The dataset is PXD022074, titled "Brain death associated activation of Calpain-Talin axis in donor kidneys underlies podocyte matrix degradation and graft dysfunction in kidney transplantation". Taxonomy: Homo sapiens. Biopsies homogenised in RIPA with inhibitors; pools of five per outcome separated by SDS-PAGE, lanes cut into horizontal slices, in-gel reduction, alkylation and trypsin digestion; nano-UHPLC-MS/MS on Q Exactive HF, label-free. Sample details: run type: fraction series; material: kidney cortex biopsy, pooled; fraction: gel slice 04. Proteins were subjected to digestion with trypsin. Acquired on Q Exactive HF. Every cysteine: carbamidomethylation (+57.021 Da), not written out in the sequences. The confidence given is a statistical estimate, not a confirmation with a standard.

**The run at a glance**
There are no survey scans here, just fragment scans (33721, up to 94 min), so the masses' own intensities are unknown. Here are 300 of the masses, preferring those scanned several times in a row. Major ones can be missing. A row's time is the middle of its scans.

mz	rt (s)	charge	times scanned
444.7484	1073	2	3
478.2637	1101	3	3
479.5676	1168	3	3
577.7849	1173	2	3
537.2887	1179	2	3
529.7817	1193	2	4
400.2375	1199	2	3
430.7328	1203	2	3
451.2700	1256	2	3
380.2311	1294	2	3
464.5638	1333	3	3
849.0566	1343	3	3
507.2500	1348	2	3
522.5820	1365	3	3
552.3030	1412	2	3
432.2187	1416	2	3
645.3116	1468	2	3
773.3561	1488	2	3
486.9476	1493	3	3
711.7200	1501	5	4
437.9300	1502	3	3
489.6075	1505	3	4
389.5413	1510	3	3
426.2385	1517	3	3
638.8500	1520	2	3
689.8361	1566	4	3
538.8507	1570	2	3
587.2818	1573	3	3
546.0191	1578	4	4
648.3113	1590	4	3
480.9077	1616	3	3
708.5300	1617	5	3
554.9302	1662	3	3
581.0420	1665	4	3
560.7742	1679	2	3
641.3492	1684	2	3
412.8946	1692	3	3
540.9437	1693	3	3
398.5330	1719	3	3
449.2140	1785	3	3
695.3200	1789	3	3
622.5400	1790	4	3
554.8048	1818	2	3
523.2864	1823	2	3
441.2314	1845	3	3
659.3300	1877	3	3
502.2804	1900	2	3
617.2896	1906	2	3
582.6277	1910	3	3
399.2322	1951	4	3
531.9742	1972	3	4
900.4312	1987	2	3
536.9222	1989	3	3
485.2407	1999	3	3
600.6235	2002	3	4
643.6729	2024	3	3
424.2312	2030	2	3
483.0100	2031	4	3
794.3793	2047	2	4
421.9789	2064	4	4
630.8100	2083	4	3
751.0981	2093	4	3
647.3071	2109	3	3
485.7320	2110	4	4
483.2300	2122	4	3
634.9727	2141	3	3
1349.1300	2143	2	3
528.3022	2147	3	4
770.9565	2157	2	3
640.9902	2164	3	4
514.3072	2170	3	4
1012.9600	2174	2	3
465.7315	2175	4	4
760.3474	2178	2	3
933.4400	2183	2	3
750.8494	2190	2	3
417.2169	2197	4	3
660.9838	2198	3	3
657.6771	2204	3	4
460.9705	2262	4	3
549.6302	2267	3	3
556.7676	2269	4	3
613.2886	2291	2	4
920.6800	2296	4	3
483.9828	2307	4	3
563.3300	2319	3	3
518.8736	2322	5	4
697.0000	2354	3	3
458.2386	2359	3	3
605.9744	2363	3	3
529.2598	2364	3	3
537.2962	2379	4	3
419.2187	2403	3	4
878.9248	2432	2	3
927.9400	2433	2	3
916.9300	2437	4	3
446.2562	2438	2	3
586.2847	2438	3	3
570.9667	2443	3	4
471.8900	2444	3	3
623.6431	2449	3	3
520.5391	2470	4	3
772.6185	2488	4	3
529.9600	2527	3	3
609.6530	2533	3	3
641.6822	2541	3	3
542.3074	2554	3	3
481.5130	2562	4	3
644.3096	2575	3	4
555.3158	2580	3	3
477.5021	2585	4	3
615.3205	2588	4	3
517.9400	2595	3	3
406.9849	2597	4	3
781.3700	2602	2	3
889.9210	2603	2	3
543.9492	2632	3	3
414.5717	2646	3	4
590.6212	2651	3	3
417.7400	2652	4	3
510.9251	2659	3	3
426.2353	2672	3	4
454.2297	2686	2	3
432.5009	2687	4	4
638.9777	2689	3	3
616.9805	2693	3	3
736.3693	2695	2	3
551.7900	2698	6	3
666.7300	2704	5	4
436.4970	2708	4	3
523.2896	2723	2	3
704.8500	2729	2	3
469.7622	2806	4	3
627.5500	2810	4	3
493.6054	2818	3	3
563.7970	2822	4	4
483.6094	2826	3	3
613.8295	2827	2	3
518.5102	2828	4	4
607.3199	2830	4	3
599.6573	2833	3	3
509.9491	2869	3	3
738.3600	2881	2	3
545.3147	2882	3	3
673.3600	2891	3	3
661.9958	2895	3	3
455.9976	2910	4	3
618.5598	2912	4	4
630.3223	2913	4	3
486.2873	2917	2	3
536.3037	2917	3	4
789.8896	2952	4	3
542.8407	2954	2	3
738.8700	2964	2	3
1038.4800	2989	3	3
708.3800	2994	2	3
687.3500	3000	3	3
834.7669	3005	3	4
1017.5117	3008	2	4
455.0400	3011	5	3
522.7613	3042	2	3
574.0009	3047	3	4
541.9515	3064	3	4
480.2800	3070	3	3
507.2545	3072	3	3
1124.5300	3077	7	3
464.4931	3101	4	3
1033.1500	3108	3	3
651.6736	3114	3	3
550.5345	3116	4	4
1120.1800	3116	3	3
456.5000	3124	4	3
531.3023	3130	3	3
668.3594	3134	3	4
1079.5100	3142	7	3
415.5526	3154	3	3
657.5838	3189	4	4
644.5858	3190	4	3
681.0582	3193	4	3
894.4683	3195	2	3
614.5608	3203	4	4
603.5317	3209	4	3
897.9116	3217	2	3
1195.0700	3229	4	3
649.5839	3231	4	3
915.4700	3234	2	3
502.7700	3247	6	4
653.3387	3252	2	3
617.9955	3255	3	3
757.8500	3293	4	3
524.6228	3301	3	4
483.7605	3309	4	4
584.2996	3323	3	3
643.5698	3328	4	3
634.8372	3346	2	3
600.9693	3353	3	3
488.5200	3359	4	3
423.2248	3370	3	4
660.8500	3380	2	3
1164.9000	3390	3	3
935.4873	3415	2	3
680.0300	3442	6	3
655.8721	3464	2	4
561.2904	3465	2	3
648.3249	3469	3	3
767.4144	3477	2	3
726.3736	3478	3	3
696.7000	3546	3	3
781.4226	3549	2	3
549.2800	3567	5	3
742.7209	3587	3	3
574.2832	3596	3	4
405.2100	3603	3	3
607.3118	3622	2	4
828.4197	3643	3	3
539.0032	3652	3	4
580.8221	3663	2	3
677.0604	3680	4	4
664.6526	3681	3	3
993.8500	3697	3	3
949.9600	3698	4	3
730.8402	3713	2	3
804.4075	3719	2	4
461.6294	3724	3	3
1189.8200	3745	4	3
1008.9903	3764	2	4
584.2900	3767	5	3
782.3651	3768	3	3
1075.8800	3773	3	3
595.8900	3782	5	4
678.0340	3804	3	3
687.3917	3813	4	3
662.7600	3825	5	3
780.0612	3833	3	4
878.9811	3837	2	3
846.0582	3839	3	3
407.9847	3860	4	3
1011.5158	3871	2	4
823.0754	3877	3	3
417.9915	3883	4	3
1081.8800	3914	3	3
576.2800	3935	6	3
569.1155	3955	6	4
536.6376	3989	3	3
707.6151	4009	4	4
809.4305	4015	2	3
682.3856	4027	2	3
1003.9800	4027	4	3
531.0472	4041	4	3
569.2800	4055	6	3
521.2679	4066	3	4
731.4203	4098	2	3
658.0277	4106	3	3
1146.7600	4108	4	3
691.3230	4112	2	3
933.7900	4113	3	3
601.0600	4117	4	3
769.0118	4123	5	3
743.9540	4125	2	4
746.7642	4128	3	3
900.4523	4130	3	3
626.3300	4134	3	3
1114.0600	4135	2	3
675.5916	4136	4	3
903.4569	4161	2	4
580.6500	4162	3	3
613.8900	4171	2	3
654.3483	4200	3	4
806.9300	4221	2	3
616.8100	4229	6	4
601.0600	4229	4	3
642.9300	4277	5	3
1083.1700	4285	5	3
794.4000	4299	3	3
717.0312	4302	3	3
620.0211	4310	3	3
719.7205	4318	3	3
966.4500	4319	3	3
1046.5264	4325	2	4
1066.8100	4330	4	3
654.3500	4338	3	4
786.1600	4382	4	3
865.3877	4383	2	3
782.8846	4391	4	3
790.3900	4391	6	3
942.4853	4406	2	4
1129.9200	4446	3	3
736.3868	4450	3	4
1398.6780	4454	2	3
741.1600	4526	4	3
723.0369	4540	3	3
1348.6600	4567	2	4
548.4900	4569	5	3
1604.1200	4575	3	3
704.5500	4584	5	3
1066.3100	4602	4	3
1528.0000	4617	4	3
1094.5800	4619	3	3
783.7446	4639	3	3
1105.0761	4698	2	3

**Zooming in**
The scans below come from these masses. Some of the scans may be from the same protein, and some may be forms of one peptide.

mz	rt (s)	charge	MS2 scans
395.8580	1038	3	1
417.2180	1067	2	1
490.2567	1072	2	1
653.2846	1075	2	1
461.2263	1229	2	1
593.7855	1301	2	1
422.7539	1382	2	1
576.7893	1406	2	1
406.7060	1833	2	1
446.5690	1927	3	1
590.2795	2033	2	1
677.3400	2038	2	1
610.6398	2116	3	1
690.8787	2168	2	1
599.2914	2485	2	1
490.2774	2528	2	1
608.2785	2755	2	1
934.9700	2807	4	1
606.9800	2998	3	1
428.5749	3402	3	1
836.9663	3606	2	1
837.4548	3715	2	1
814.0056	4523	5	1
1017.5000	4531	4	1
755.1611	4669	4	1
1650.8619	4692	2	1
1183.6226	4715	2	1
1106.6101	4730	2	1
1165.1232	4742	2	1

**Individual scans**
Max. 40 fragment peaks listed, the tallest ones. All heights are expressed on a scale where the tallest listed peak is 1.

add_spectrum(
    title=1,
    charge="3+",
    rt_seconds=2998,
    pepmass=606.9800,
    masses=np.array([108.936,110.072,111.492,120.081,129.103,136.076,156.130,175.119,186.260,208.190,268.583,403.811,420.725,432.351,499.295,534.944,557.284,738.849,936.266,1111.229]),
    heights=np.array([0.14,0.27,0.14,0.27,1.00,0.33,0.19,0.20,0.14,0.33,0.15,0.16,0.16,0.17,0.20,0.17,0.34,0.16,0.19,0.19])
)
Best hit: unknown

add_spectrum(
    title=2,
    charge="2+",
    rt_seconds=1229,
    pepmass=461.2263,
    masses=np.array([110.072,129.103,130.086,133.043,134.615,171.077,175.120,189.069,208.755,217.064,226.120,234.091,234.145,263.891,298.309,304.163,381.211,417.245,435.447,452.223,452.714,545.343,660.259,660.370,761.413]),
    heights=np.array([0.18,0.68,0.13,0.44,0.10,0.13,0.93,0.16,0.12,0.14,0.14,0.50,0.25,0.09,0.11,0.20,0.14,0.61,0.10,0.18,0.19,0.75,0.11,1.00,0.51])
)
Best hit: CTDKLER
Match confidence: high, 99%
From: DnaJ homolog subfamily C member 13 (DNAJC13, O75165)
Annotated peaks: 133.043 = a1, 175.120 = y1, 234.091 = a2, 304.163 = y2, 381.211 = y6²⁺, 417.245 = y3, 452.223 = p-H2O²⁺, 452.714 = p-NH3²⁺, 545.343 = y4, 660.370 = y5, 761.413 = y6

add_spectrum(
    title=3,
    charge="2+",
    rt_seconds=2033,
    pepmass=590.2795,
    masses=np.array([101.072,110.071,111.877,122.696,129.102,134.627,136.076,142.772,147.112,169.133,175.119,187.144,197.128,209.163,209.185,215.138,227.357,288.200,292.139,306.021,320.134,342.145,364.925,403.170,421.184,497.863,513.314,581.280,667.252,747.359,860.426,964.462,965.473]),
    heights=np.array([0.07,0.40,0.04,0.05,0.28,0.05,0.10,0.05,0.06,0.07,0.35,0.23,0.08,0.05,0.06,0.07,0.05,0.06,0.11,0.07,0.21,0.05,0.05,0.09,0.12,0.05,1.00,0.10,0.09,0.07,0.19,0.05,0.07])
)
Best hit: (pyro)-QAHTMDPQLR
Match confidence: fairly high, 90%
From: Fatty acid synthase (FASN, P49327)
Annotated peaks: 101.072 = immonium Q, 110.071 = immonium H, 175.119 = y1, 288.200 = y2, 292.139 = a3, 320.134 = b3, 403.170 = b4-H2O, 421.184 = b4, 513.314 = y4, 581.280 = p-H2O²⁺, 667.252 = b6, 860.426 = y7

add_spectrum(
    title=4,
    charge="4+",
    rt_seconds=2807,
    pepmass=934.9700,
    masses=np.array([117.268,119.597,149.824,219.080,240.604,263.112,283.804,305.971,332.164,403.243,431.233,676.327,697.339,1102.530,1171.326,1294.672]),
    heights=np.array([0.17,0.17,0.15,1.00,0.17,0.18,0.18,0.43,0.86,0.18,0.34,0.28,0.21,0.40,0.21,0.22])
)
Best hit: AM(ox)IVPSSPSKTPEEVSTPAEEEKLYLQTPTSSER picked at isotope +2
Match confidence: low, 60%
From: Ankyrin-2 (ANK2, Q01484), if the peptide is right
Annotated peaks: 219.080 = b2, 332.164 = b3, 431.233 = b4, 676.327 = y6, 1294.672 = y11

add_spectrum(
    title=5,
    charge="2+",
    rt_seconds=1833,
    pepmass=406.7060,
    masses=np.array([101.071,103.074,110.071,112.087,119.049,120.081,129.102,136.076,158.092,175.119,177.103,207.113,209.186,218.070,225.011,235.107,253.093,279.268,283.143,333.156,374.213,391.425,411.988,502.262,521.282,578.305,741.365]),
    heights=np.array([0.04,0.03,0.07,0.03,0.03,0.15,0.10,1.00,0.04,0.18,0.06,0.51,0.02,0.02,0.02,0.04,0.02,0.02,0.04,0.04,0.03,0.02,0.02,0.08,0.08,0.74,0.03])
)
Best hit: AYGFQAR
Match confidence: high, 99%
From: Solute carrier family 23 member 1 (SLC23A1, Q9UHI7)
Annotated peaks: 101.071 = immonium Q, 112.087 = immonium R-NH3, 120.081 = immonium F, 136.076 = immonium Y, 158.092 = y1-NH3, 175.119 = y1, 207.113 = a2, 235.107 = b2, 333.156 = int(GFQ), 374.213 = y3, 521.282 = y4, 578.305 = y5, 741.365 = y6

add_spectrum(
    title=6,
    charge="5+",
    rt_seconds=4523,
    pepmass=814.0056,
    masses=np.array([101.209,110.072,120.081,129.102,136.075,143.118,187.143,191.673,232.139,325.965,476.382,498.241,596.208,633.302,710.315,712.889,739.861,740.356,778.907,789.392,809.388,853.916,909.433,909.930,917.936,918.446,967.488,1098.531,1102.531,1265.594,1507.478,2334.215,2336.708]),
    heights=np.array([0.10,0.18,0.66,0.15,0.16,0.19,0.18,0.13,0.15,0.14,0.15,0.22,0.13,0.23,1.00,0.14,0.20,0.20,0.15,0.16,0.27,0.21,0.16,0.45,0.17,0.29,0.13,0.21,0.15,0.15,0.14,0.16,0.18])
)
Best hit: WKGENVATTEVADTVGLVDFVQEVNVYGVHVPDHEGR
Match confidence: fairly high, 90%
From: Long-chain fatty acid transport protein 2 (SLC27A2, O14975)
Annotated peaks: 110.072 = immonium H, 120.081 = immonium F, 136.075 = immonium Y, 232.139 = y2, 498.241 = y4, 633.302 = y11²⁺, 710.315 = y6, 739.861 = y13²⁺, 789.392 = y14²⁺, 809.388 = y7, 853.916 = y15²⁺, 909.433 = y16-NH3²⁺, 917.936 = y16²⁺, 918.446 = y16²⁺ iso1, 967.488 = y17²⁺, 1098.531 = y19²⁺, 1102.531 = y10, 1265.594 = y11

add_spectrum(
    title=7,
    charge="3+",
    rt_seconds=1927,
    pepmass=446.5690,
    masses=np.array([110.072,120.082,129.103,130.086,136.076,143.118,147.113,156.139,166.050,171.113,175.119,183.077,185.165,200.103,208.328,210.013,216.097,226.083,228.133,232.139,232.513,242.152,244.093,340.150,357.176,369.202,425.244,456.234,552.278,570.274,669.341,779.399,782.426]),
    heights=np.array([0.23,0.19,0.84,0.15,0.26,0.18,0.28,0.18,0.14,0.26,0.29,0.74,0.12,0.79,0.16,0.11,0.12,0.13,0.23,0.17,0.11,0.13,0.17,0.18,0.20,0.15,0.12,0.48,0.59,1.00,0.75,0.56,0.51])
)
Best hit: AQLNELVNSHGR
Match confidence: high, 99%
From: Envoplakin (EVPL, Q92817)
Annotated peaks: 110.072 = immonium H, 175.119 = y1, 183.077 = b2-NH3, 200.103 = b2, 216.097 = int(NE-CO), 226.083 = int(NE-H2O), 228.133 = int(LN), 232.139 = y2, 242.152 = int(QL), 244.093 = int(NE), 357.176 = int(LNE), 369.202 = y3, 456.234 = y4, 570.274 = y5, 669.341 = y6, 782.426 = y7

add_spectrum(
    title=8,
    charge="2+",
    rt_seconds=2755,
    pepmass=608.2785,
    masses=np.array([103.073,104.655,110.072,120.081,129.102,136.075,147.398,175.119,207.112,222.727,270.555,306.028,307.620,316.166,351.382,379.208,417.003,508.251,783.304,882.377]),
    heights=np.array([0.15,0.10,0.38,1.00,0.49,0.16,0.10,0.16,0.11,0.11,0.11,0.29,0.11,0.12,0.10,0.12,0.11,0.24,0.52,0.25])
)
Best hit: VSFVCDEGFR
Match confidence: high, 99%
From: Complement receptor type 1 (CR1, P17927)
Annotated peaks: 120.081 = immonium F, 175.119 = y1, 316.166 = b3-H2O, 379.208 = y3, 508.251 = y4, 783.304 = y6, 882.377 = y7

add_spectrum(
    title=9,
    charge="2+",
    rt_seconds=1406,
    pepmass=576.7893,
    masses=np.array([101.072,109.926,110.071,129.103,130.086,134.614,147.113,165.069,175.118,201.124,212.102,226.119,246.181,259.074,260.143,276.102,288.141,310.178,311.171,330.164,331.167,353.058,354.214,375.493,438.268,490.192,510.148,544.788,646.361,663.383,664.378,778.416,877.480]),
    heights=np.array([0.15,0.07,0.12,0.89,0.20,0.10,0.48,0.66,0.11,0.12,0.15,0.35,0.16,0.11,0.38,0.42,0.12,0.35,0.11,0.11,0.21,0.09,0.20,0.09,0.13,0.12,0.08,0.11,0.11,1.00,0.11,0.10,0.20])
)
Best hit: M(ox)QVDPQKYK
Match confidence: high, 99%
From: Solute carrier family 25 member 3 (SLC25A3, Q00325)
Annotated peaks: 101.072 = immonium Q, 129.103 = y1-H2O, 130.086 = y1-NH3, 147.113 = y1, 212.102 = b2-CH4SO, 226.119 = int(PQ), 259.074 = b2-NH3, 276.102 = b2, 310.178 = y2, 311.171 = b3-CH4SO, 354.214 = int(PQK), 438.268 = y3, 490.192 = b4, 544.788 = p-CH4SO²⁺, 646.361 = y5-NH3, 663.383 = y5, 778.416 = y6, 877.480 = y7

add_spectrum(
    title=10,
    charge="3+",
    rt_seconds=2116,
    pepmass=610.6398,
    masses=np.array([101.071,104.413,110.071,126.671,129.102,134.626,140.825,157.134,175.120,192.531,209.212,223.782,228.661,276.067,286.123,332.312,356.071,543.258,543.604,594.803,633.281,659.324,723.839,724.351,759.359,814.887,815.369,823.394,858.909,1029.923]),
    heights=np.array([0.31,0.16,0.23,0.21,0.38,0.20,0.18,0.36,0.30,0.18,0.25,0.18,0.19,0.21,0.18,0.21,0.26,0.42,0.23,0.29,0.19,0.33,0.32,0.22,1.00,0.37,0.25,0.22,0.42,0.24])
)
Best hit: LAQAEEQLEQETRER
Match confidence: high, 99%
From: Myosin-14 (MYH14, Q7Z406)
Annotated peaks: 101.071 = immonium Q, 157.134 = a2, 175.120 = y1, 594.803 = y9²⁺, 659.324 = y10²⁺, 723.839 = y11²⁺, 759.359 = y12²⁺, 814.887 = y13-NH3²⁺, 823.394 = y13²⁺, 858.909 = y14²⁺

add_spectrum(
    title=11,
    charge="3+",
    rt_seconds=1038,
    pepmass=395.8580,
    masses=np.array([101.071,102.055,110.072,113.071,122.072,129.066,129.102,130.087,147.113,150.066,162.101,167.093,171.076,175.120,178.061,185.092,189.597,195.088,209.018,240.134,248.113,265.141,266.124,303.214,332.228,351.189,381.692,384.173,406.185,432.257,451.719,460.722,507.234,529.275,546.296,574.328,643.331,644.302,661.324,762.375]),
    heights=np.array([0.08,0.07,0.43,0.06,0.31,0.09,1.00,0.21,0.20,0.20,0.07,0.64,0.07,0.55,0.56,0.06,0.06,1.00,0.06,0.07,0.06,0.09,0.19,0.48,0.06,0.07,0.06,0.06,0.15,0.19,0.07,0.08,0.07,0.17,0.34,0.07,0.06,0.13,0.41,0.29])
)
Best hit: GHAGTTDNEKR
Match confidence: high, 99%
From: Myosin light chain kinase, smooth muscle (MYLK, Q15746)
Annotated peaks: 101.071 = int(AG-CO), 102.055 = immonium E, 110.072 = immonium H, 129.066 = int(AG), 167.093 = a2, 175.120 = y1, 195.088 = b2, 248.113 = b3-H2O, 265.141 = y4-NH3²⁺, 266.124 = b3, 303.214 = y2, 381.692 = y6²⁺, 406.185 = b5-H2O, 432.257 = y3, 451.719 = y8-H2O²⁺, 460.722 = y8²⁺, 507.234 = b6-H2O, 529.275 = y4-NH3, 546.296 = y4, 644.302 = y5-NH3, 661.324 = y5, 762.375 = y6

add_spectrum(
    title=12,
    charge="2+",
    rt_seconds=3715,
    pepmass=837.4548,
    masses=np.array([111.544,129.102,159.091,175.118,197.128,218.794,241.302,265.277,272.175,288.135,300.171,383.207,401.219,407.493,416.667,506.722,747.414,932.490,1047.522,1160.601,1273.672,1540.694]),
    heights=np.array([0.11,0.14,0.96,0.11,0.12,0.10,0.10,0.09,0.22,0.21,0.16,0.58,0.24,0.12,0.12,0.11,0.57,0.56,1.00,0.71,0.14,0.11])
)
Best hit: ITWLLN(deam)GQPIQYAR
Match confidence: fairly high, 90%
From: Myosin light chain kinase, smooth muscle (MYLK, Q15746)
Annotated peaks: 159.091 = immonium W, 175.118 = y1, 197.128 = b2-H2O, 272.175 = int(WL-CO), 288.135 = int(TW), 300.171 = int(WL), 383.207 = b3-H2O, 401.219 = b3, 747.414 = y6, 932.490 = y8, 1047.522 = y9, 1160.601 = y10, 1273.672 = y11

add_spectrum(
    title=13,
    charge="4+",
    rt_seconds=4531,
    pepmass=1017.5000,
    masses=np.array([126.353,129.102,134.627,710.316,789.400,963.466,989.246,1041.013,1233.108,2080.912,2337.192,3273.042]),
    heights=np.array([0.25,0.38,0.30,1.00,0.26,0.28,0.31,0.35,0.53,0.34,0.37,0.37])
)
Best hit: WKGENVATTEVADTVGLVDFVQEVNVYGVHVPDHEGR picked at isotope +1
Match confidence: very low, 30%
Alternative assignments: WKGEN(deam)VATTEVADTVGLVDFVQEVNVYGVHVPDHEGR (very low, 30%)
Either deamidation, or the instrument picked a heavier isotope.
From: Long-chain fatty acid transport protein 2 (SLC27A2, O14975), if the peptide is right
Annotated peaks for the first candidate: 710.316 = y6, 789.400 = y14²⁺, 1041.013 = y18²⁺, 1233.108 = y22²⁺

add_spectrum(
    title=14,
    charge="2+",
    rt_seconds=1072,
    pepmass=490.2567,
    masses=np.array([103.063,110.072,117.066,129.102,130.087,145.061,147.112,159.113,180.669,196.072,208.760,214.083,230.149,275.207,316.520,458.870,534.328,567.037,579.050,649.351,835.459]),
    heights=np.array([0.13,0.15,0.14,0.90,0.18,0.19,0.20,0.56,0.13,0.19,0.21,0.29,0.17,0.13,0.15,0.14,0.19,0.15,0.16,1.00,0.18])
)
Best hit: GSSVDSATKK
Match confidence: high, 99%
From: Ankyrin-2 (ANK2, Q01484)
Annotated peaks: 117.066 = a2, 129.102 = y1-H2O, 130.087 = y1-NH3, 145.061 = b2, 147.112 = y1, 214.083 = b3-H2O, 230.149 = int(TK), 275.207 = y2, 534.328 = y5, 649.351 = y6, 835.459 = y8

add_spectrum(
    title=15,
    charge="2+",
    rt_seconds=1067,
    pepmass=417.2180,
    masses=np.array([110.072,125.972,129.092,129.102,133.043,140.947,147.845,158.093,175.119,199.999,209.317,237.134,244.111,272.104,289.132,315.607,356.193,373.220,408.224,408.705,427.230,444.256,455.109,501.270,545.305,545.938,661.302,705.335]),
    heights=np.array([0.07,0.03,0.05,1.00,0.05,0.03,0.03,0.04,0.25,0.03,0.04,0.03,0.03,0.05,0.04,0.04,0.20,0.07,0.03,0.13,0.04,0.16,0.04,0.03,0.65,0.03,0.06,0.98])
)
Best hit: KCTAPTR
Match confidence: high, 99%
From: Ankyrin-2 (ANK2, Q01484) (or a close relative)
Annotated peaks: 133.043 = immonium C(cam), 158.093 = y1-NH3, 175.119 = y1, 272.104 = b2-NH3, 289.132 = b2, 356.193 = y3-NH3, 373.220 = y3, 408.705 = p-NH3²⁺, 427.230 = y4-NH3, 444.256 = y4, 545.305 = y5, 705.335 = y6

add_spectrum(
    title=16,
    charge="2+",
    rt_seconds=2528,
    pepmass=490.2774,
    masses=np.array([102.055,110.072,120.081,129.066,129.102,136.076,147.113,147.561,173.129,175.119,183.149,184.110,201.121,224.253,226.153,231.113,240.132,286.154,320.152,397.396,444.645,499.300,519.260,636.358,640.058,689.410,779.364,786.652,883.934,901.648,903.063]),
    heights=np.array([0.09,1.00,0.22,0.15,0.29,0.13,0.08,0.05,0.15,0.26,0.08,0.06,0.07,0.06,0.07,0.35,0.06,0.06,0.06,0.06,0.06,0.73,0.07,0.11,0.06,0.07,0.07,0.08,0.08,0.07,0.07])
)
Best hit: none found

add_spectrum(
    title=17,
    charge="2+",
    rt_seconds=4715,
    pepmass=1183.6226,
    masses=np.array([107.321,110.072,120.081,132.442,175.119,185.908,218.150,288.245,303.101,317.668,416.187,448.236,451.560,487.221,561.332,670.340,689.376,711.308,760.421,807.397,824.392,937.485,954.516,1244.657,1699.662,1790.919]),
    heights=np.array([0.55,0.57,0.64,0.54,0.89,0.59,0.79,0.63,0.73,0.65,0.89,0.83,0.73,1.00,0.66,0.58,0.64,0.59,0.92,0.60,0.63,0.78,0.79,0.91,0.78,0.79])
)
Best hit: (ac)-MELAHSLLLNEEALAQITEAK
Match confidence: high, 99%
From: HEAT repeat-containing protein 5B (HEATR5B, Q9P2D3)
Annotated peaks: 110.072 = immonium H, 218.150 = y2, 303.101 = b2, 416.187 = b3, 448.236 = y4, 487.221 = b4, 561.332 = y5, 689.376 = y6, 711.308 = b6, 760.421 = y7, 824.392 = b7, 937.485 = b8

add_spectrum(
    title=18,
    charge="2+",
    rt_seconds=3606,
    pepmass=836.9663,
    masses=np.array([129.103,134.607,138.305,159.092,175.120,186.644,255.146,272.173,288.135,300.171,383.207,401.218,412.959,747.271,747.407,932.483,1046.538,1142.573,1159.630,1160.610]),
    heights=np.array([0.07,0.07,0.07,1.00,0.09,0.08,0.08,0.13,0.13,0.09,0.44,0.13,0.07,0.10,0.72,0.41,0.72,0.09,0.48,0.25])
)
Relative to scan 12, the neutral mass is about 0.98 Da lighter. The peaks in common include scan 12's b3, y1, y6 and y8. Moved by the same mass: that scan's y9 to 1046.538, y10 to 1159.630.
Best hit: ITWLLNGQPIQYAR
Match confidence: fairly high, 90%
From: Myosin light chain kinase, smooth muscle (MYLK, Q15746)
Annotated peaks: 159.092 = immonium W, 175.120 = y1, 288.135 = int(TW), 300.171 = int(WL), 383.207 = b3-H2O, 401.218 = b3, 747.407 = y6, 932.483 = y8, 1046.538 = y9, 1142.573 = y10-NH3, 1159.630 = y10

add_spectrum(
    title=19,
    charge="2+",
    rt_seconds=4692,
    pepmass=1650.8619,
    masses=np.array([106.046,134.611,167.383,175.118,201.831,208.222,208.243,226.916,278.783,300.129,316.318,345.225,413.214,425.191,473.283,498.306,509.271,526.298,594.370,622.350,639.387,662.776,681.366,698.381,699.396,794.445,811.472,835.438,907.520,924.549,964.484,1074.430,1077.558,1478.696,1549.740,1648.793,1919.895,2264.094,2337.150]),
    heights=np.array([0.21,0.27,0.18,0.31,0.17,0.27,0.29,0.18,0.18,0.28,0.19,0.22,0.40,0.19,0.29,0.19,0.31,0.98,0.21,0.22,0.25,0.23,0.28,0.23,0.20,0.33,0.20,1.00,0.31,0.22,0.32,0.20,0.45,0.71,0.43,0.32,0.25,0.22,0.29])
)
Best hit: LINNAITALLSQEGDVVASNAELESQFQAVR
Match confidence: fairly high, 90%
From: DnaJ homolog subfamily C member 13 (DNAJC13, O75165)
Annotated peaks: 175.118 = y1, 300.129 = int(NNA), 345.225 = y3, 413.214 = int(INNA), 473.283 = y4, 498.306 = a5, 509.271 = b5-NH3, 526.298 = b5, 622.350 = b6-NH3, 639.387 = b6, 794.445 = b8-NH3, 811.472 = b8, 835.438 = y7, 907.520 = b9-NH3, 924.549 = b9, 964.484 = y8, 1077.558 = y9, 1478.696 = y13, 1549.740 = y14, 2264.094 = y21

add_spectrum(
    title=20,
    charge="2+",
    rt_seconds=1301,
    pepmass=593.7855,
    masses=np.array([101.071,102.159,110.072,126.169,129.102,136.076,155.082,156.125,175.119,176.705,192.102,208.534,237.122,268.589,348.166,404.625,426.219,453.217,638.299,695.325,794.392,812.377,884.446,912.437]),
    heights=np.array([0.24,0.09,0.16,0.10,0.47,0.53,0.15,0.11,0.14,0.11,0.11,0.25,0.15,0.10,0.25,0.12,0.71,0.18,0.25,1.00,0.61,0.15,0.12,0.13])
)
Best hit: YTQVGPDHNR
Match confidence: high, 99%
From: ATP-dependent RNA helicase A (DHX9, Q08211)
Annotated peaks: 101.071 = immonium Q, 110.072 = immonium H, 136.076 = immonium Y, 155.082 = int(GP), 175.119 = y1, 237.122 = a2, 348.166 = y6²⁺, 426.219 = y3, 453.217 = y8-NH3²⁺, 638.299 = y5, 695.325 = y6, 794.392 = y7

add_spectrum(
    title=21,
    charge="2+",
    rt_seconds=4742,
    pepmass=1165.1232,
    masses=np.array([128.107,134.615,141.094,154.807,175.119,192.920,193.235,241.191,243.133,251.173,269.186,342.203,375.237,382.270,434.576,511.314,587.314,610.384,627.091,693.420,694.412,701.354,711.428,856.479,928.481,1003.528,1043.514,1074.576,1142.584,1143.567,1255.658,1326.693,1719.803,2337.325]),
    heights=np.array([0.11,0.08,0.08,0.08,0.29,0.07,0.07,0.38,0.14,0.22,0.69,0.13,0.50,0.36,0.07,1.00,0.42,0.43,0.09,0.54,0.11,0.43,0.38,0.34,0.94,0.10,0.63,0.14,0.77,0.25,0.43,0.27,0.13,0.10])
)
Best hit: (ac)-LLLEVTYEAIVDGGINPDSLR
Match confidence: fairly high, 90%
From: Fatty acid synthase (FASN, P49327)
Annotated peaks: 128.107 = a1, 175.119 = y1, 241.191 = a2, 243.133 = int(LE), 251.173 = b2-H2O, 269.186 = b2, 342.203 = int(LEV), 375.237 = y3, 382.270 = b3, 511.314 = b4, 587.314 = y5, 610.384 = b5, 693.420 = b6-H2O, 701.354 = y6, 711.428 = b6, 856.479 = b7-H2O, 928.481 = y9, 1003.528 = b8, 1043.514 = y10, 1074.576 = b9, 1142.584 = y11, 1255.658 = y12, 1326.693 = y13

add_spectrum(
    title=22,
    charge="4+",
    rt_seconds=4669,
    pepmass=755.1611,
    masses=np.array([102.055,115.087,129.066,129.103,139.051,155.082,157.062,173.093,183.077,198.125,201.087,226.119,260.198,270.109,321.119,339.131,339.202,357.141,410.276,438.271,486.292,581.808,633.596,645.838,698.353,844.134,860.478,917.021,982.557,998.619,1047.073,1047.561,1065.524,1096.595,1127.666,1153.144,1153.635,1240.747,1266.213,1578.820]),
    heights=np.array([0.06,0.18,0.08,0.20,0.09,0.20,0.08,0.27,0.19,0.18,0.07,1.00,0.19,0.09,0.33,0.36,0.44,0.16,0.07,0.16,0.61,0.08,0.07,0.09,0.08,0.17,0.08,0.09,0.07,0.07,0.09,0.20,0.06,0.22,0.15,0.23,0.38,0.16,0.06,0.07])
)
Best hit: EASSLPQLVEMIVDHQIETGLLKPELK
Match confidence: high, 99%
From: Electrogenic sodium bicarbonate cotransporter 1 (SLC4A4, Q9Y6R1)
Annotated peaks: 102.055 = a1, 129.103 = y1-H2O, 173.093 = a2, 183.077 = b2-H2O, 198.125 = int(PQ-CO), 201.087 = b2, 226.119 = int(PQ), 260.198 = y2, 270.109 = b3-H2O, 339.202 = int(LPQ), 357.141 = b4-H2O, 438.271 = int(PQLV), 486.292 = y4, 698.353 = int(PQLVEM), 844.134 = y22³⁺, 860.478 = y15²⁺, 917.021 = y16²⁺, 982.557 = y17²⁺, 998.619 = y9, 1047.073 = y18²⁺, 1096.595 = y19²⁺, 1127.666 = y10, 1153.144 = y20²⁺, 1240.747 = y11

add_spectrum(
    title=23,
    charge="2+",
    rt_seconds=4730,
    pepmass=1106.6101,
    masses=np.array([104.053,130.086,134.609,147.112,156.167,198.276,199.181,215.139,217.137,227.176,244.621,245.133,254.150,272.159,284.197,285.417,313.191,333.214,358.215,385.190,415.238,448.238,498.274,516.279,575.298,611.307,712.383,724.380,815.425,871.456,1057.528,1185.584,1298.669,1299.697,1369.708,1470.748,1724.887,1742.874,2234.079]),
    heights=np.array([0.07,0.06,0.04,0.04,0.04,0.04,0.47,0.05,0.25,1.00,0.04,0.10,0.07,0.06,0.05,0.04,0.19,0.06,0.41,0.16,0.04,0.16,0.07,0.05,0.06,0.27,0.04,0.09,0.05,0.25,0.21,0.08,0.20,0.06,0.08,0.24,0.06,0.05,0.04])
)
Best hit: IIMIGTLTALQWFIYDSVK
Match confidence: high, 99%
From: Solute carrier family 25 member 3 (SLC25A3, Q00325)
Annotated peaks: 104.053 = immonium M, 130.086 = y1-NH3, 147.112 = y1, 199.181 = a2, 215.139 = int(TL), 217.137 = int(IM-CO), 227.176 = b2, 245.133 = int(IM), 254.150 = int(IGT-H2O), 272.159 = int(IGT), 333.214 = y3, 358.215 = b3, 415.238 = int(IMIG), 448.238 = y4, 575.298 = int(LQWF), 611.307 = y5, 724.380 = y6, 871.456 = y7, 1057.528 = y8, 1185.584 = y9, 1298.669 = y10, 1369.708 = y11, 1470.748 = y12, 1724.887 = y15-NH3

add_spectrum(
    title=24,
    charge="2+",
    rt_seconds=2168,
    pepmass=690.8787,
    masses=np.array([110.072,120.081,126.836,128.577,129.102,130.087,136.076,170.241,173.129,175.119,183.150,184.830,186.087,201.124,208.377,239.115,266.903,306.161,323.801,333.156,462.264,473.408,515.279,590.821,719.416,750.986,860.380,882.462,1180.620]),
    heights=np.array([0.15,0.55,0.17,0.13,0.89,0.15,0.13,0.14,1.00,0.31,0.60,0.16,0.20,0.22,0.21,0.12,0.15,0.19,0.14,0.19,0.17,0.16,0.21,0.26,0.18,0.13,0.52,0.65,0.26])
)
Best hit: TVGQLYKESLSR
Match confidence: fairly high, 90%
From: Myosin-14 (MYH14, Q7Z406)
Annotated peaks: 136.076 = immonium Y, 173.129 = a2, 175.119 = y1, 201.124 = b2, 462.264 = y4, 590.821 = y10²⁺, 719.416 = y6, 882.462 = y7, 1180.620 = y10

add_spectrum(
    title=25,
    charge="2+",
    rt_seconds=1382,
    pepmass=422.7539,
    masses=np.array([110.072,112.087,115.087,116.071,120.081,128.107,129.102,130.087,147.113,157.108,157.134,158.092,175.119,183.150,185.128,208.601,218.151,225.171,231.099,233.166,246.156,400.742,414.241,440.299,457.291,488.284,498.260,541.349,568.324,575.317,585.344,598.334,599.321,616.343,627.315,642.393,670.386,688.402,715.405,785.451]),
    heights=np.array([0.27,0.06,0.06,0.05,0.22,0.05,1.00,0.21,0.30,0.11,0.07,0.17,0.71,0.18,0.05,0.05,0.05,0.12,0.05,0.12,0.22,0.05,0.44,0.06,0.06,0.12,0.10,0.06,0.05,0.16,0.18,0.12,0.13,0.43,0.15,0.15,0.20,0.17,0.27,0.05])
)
Best hit: RLAVTER
Match confidence: high, 99%
From: Envoplakin (EVPL, Q92817)
Annotated peaks: 112.087 = immonium R-NH3, 157.108 = y1-H2O, 158.092 = y1-NH3, 175.119 = y1, 414.241 = p-NH3²⁺, 440.299 = b4, 541.349 = b5, 575.317 = y5, 642.393 = a6, 670.386 = b6, 688.402 = y6

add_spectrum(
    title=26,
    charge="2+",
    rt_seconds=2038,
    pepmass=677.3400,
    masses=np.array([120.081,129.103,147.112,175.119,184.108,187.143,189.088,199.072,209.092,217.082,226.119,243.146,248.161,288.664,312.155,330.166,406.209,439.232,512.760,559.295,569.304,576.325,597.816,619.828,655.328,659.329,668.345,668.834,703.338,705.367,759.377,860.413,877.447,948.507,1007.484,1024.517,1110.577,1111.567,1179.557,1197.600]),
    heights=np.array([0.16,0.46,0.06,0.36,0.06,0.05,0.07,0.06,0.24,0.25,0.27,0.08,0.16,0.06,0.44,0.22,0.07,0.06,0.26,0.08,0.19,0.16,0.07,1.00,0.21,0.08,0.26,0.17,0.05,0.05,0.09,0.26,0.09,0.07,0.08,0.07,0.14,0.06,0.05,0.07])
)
Best hit: DTLFTAESGTRR
Match confidence: high, 99%
From: Collagen alpha-1(XIV) chain (COL14A1, Q05707)
Annotated peaks: 120.081 = immonium F, 175.119 = y1, 189.088 = a2, 199.072 = b2-H2O, 217.082 = b2, 312.155 = b3-H2O, 330.166 = b3, 439.232 = y8²⁺, 512.760 = y9²⁺, 559.295 = y5-NH3, 569.304 = y10²⁺, 576.325 = y5, 619.828 = y11²⁺, 668.345 = p-H2O²⁺, 668.834 = p-NH3²⁺, 705.367 = y6, 759.377 = y7-NH3, 860.413 = y8-NH3, 877.447 = y8, 1007.484 = y9-NH3, 1024.517 = y9, 1179.557 = b11

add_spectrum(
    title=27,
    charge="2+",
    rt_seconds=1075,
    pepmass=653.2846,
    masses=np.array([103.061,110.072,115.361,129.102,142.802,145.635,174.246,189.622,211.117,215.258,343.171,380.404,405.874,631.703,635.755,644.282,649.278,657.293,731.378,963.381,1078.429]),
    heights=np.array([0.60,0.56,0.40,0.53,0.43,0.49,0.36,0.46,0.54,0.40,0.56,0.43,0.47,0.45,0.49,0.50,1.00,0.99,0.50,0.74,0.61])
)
Best hit: ARDQADQECGR
Match confidence: fairly high, 90%
From: Envoplakin (EVPL, Q92817)
Annotated peaks: 211.117 = b2-NH3, 343.171 = b3, 644.282 = p-H2O²⁺, 649.278 = y5, 657.293 = b6, 963.381 = y8, 1078.429 = y9

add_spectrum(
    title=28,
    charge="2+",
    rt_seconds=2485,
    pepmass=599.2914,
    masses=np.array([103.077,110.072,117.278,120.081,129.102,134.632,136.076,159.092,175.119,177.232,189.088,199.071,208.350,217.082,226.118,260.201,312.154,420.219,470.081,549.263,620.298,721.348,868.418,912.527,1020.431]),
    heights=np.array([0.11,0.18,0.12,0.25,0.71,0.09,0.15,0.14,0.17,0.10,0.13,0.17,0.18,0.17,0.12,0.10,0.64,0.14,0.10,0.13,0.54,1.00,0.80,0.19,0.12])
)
Relative to scan 26, this peptide measures about 156.10 Da lighter. Recurring here: that scan's b2 and y1. Shifted by that mass: scan 26's y5 to 420.219 (y4 here), y6 to 549.263 (y5 here), y8 to 721.348 (y7 here), y9 to 868.418 (y8 here).
Best hit: DTLFTAESGTR
Match confidence: high, 99%
From: Collagen alpha-1(XIV) chain (COL14A1, Q05707)
Annotated peaks: 120.081 = immonium F, 175.119 = y1, 189.088 = a2, 199.071 = b2-H2O, 217.082 = b2, 312.154 = b3-H2O, 420.219 = y4, 549.263 = y5, 620.298 = y6, 721.348 = y7, 868.418 = y8

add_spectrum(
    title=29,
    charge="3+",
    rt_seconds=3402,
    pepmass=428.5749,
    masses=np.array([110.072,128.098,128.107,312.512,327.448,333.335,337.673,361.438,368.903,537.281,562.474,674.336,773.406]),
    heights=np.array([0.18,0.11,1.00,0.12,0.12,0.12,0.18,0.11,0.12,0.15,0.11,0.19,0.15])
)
Best hit: GALVAVVGPVGCGK
Match confidence: low, 60%
From: ATP-binding cassette sub-family C member 3 (ABCC3, O15438), if the peptide is right
Annotated peaks: 337.673 = y7²⁺, 674.336 = y7, 773.406 = y8

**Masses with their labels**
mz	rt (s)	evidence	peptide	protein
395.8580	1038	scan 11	GHAGTTDNEKR	MYLK
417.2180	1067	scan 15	KCTAPTR	ANK2 (or a close relative)
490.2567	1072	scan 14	GSSVDSATKK	ANK2
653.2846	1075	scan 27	ARDQADQECGR	EVPL
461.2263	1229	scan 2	CTDKLER	DNAJC13
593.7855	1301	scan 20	YTQVGPDHNR	DHX9
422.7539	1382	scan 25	RLAVTER	EVPL
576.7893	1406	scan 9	M(ox)QVDPQKYK	SLC25A3
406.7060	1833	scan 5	AYGFQAR	SLC23A1
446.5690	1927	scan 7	AQLNELVNSHGR	EVPL
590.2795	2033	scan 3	(pyro)-QAHTMDPQLR	FASN
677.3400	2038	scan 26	DTLFTAESGTRR	COL14A1
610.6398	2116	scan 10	LAQAEEQLEQETRER	MYH14
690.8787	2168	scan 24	TVGQLYKESLSR	MYH14
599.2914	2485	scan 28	DTLFTAESGTR	COL14A1
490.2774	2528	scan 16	not assigned	-
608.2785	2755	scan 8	VSFVCDEGFR	CR1
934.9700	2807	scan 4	AM(ox)IVPSSPSKTPEEVSTPAEEEKLYLQTPTSSER picked at isotope +2 (uncertain)	ANK2, if the peptide is right
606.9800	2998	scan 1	not assigned	-
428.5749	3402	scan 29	GALVAVVGPVGCGK (uncertain)	ABCC3, if the peptide is right
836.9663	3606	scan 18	ITWLLNGQPIQYAR	MYLK
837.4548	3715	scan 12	ITWLLN(deam)GQPIQYAR	MYLK
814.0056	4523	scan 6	WKGENVATTEVADTVGLVDFVQEVNVYGVHVPDHEGR	SLC27A2
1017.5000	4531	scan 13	WKGENVATTEVADTVGLVDFVQEVNVYGVHVPDHEGR picked at isotope +1 (only a guess)	SLC27A2, if the peptide is right
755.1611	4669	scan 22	EASSLPQLVEMIVDHQIETGLLKPELK	SLC4A4
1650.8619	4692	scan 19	LINNAITALLSQEGDVVASNAELESQFQAVR	DNAJC13
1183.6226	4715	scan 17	(ac)-MELAHSLLLNEEALAQITEAK	HEATR5B
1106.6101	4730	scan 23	IIMIGTLTALQWFIYDSVK	SLC25A3
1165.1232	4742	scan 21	(ac)-LLLEVTYEAIVDGGINPDSLR	FASN

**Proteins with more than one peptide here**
- Scans 2 and 19: 2 peptides of DnaJ homolog subfamily C member 13 (DNAJC13, O75165). These scans cover residues 403-433 and 904-910 of its 2243 residues.
- Scans 3 and 21: 2 peptides of Fatty acid synthase (FASN, P49327). These scans cover residues 71-101 of its 2511 residues.
- Scans 7, 25 and 27: 3 peptides of Envoplakin (EVPL, Q92817). These scans cover residues 384-390, 1275-1286 and 1584-1594 of its 2033 residues.
- Scans 9 and 23: 2 peptides of Solute carrier family 25 member 3 (SLC25A3, Q00325). These scans cover residues 93-101 and 319-337 of its 362 residues.
- Scans 10 and 24: 2 peptides of Myosin-14 (MYH14, Q7Z406). These scans cover residues 669-680 and 1840-1854 of its 1995 residues.
- Scans 11, 12 and 18: 2 peptides of Myosin light chain kinase, smooth muscle (MYLK, Q15746). These scans cover residues 545-558 and 1080-1090 of its 1914 residues.
- Scans 14 and 15: 2 peptides of Ankyrin-2 (ANK2, Q01484). These scans cover residues 87-96 and 997-1003 of its 3957 residues. 1 of the peptides could also come from a close relative. Scan 4 may belong here too.
- Scans 26 and 28: 2 peptides of Collagen alpha-1(XIV) chain (COL14A1, Q05707). These scans cover residues 1121-1132 of its 1796 residues.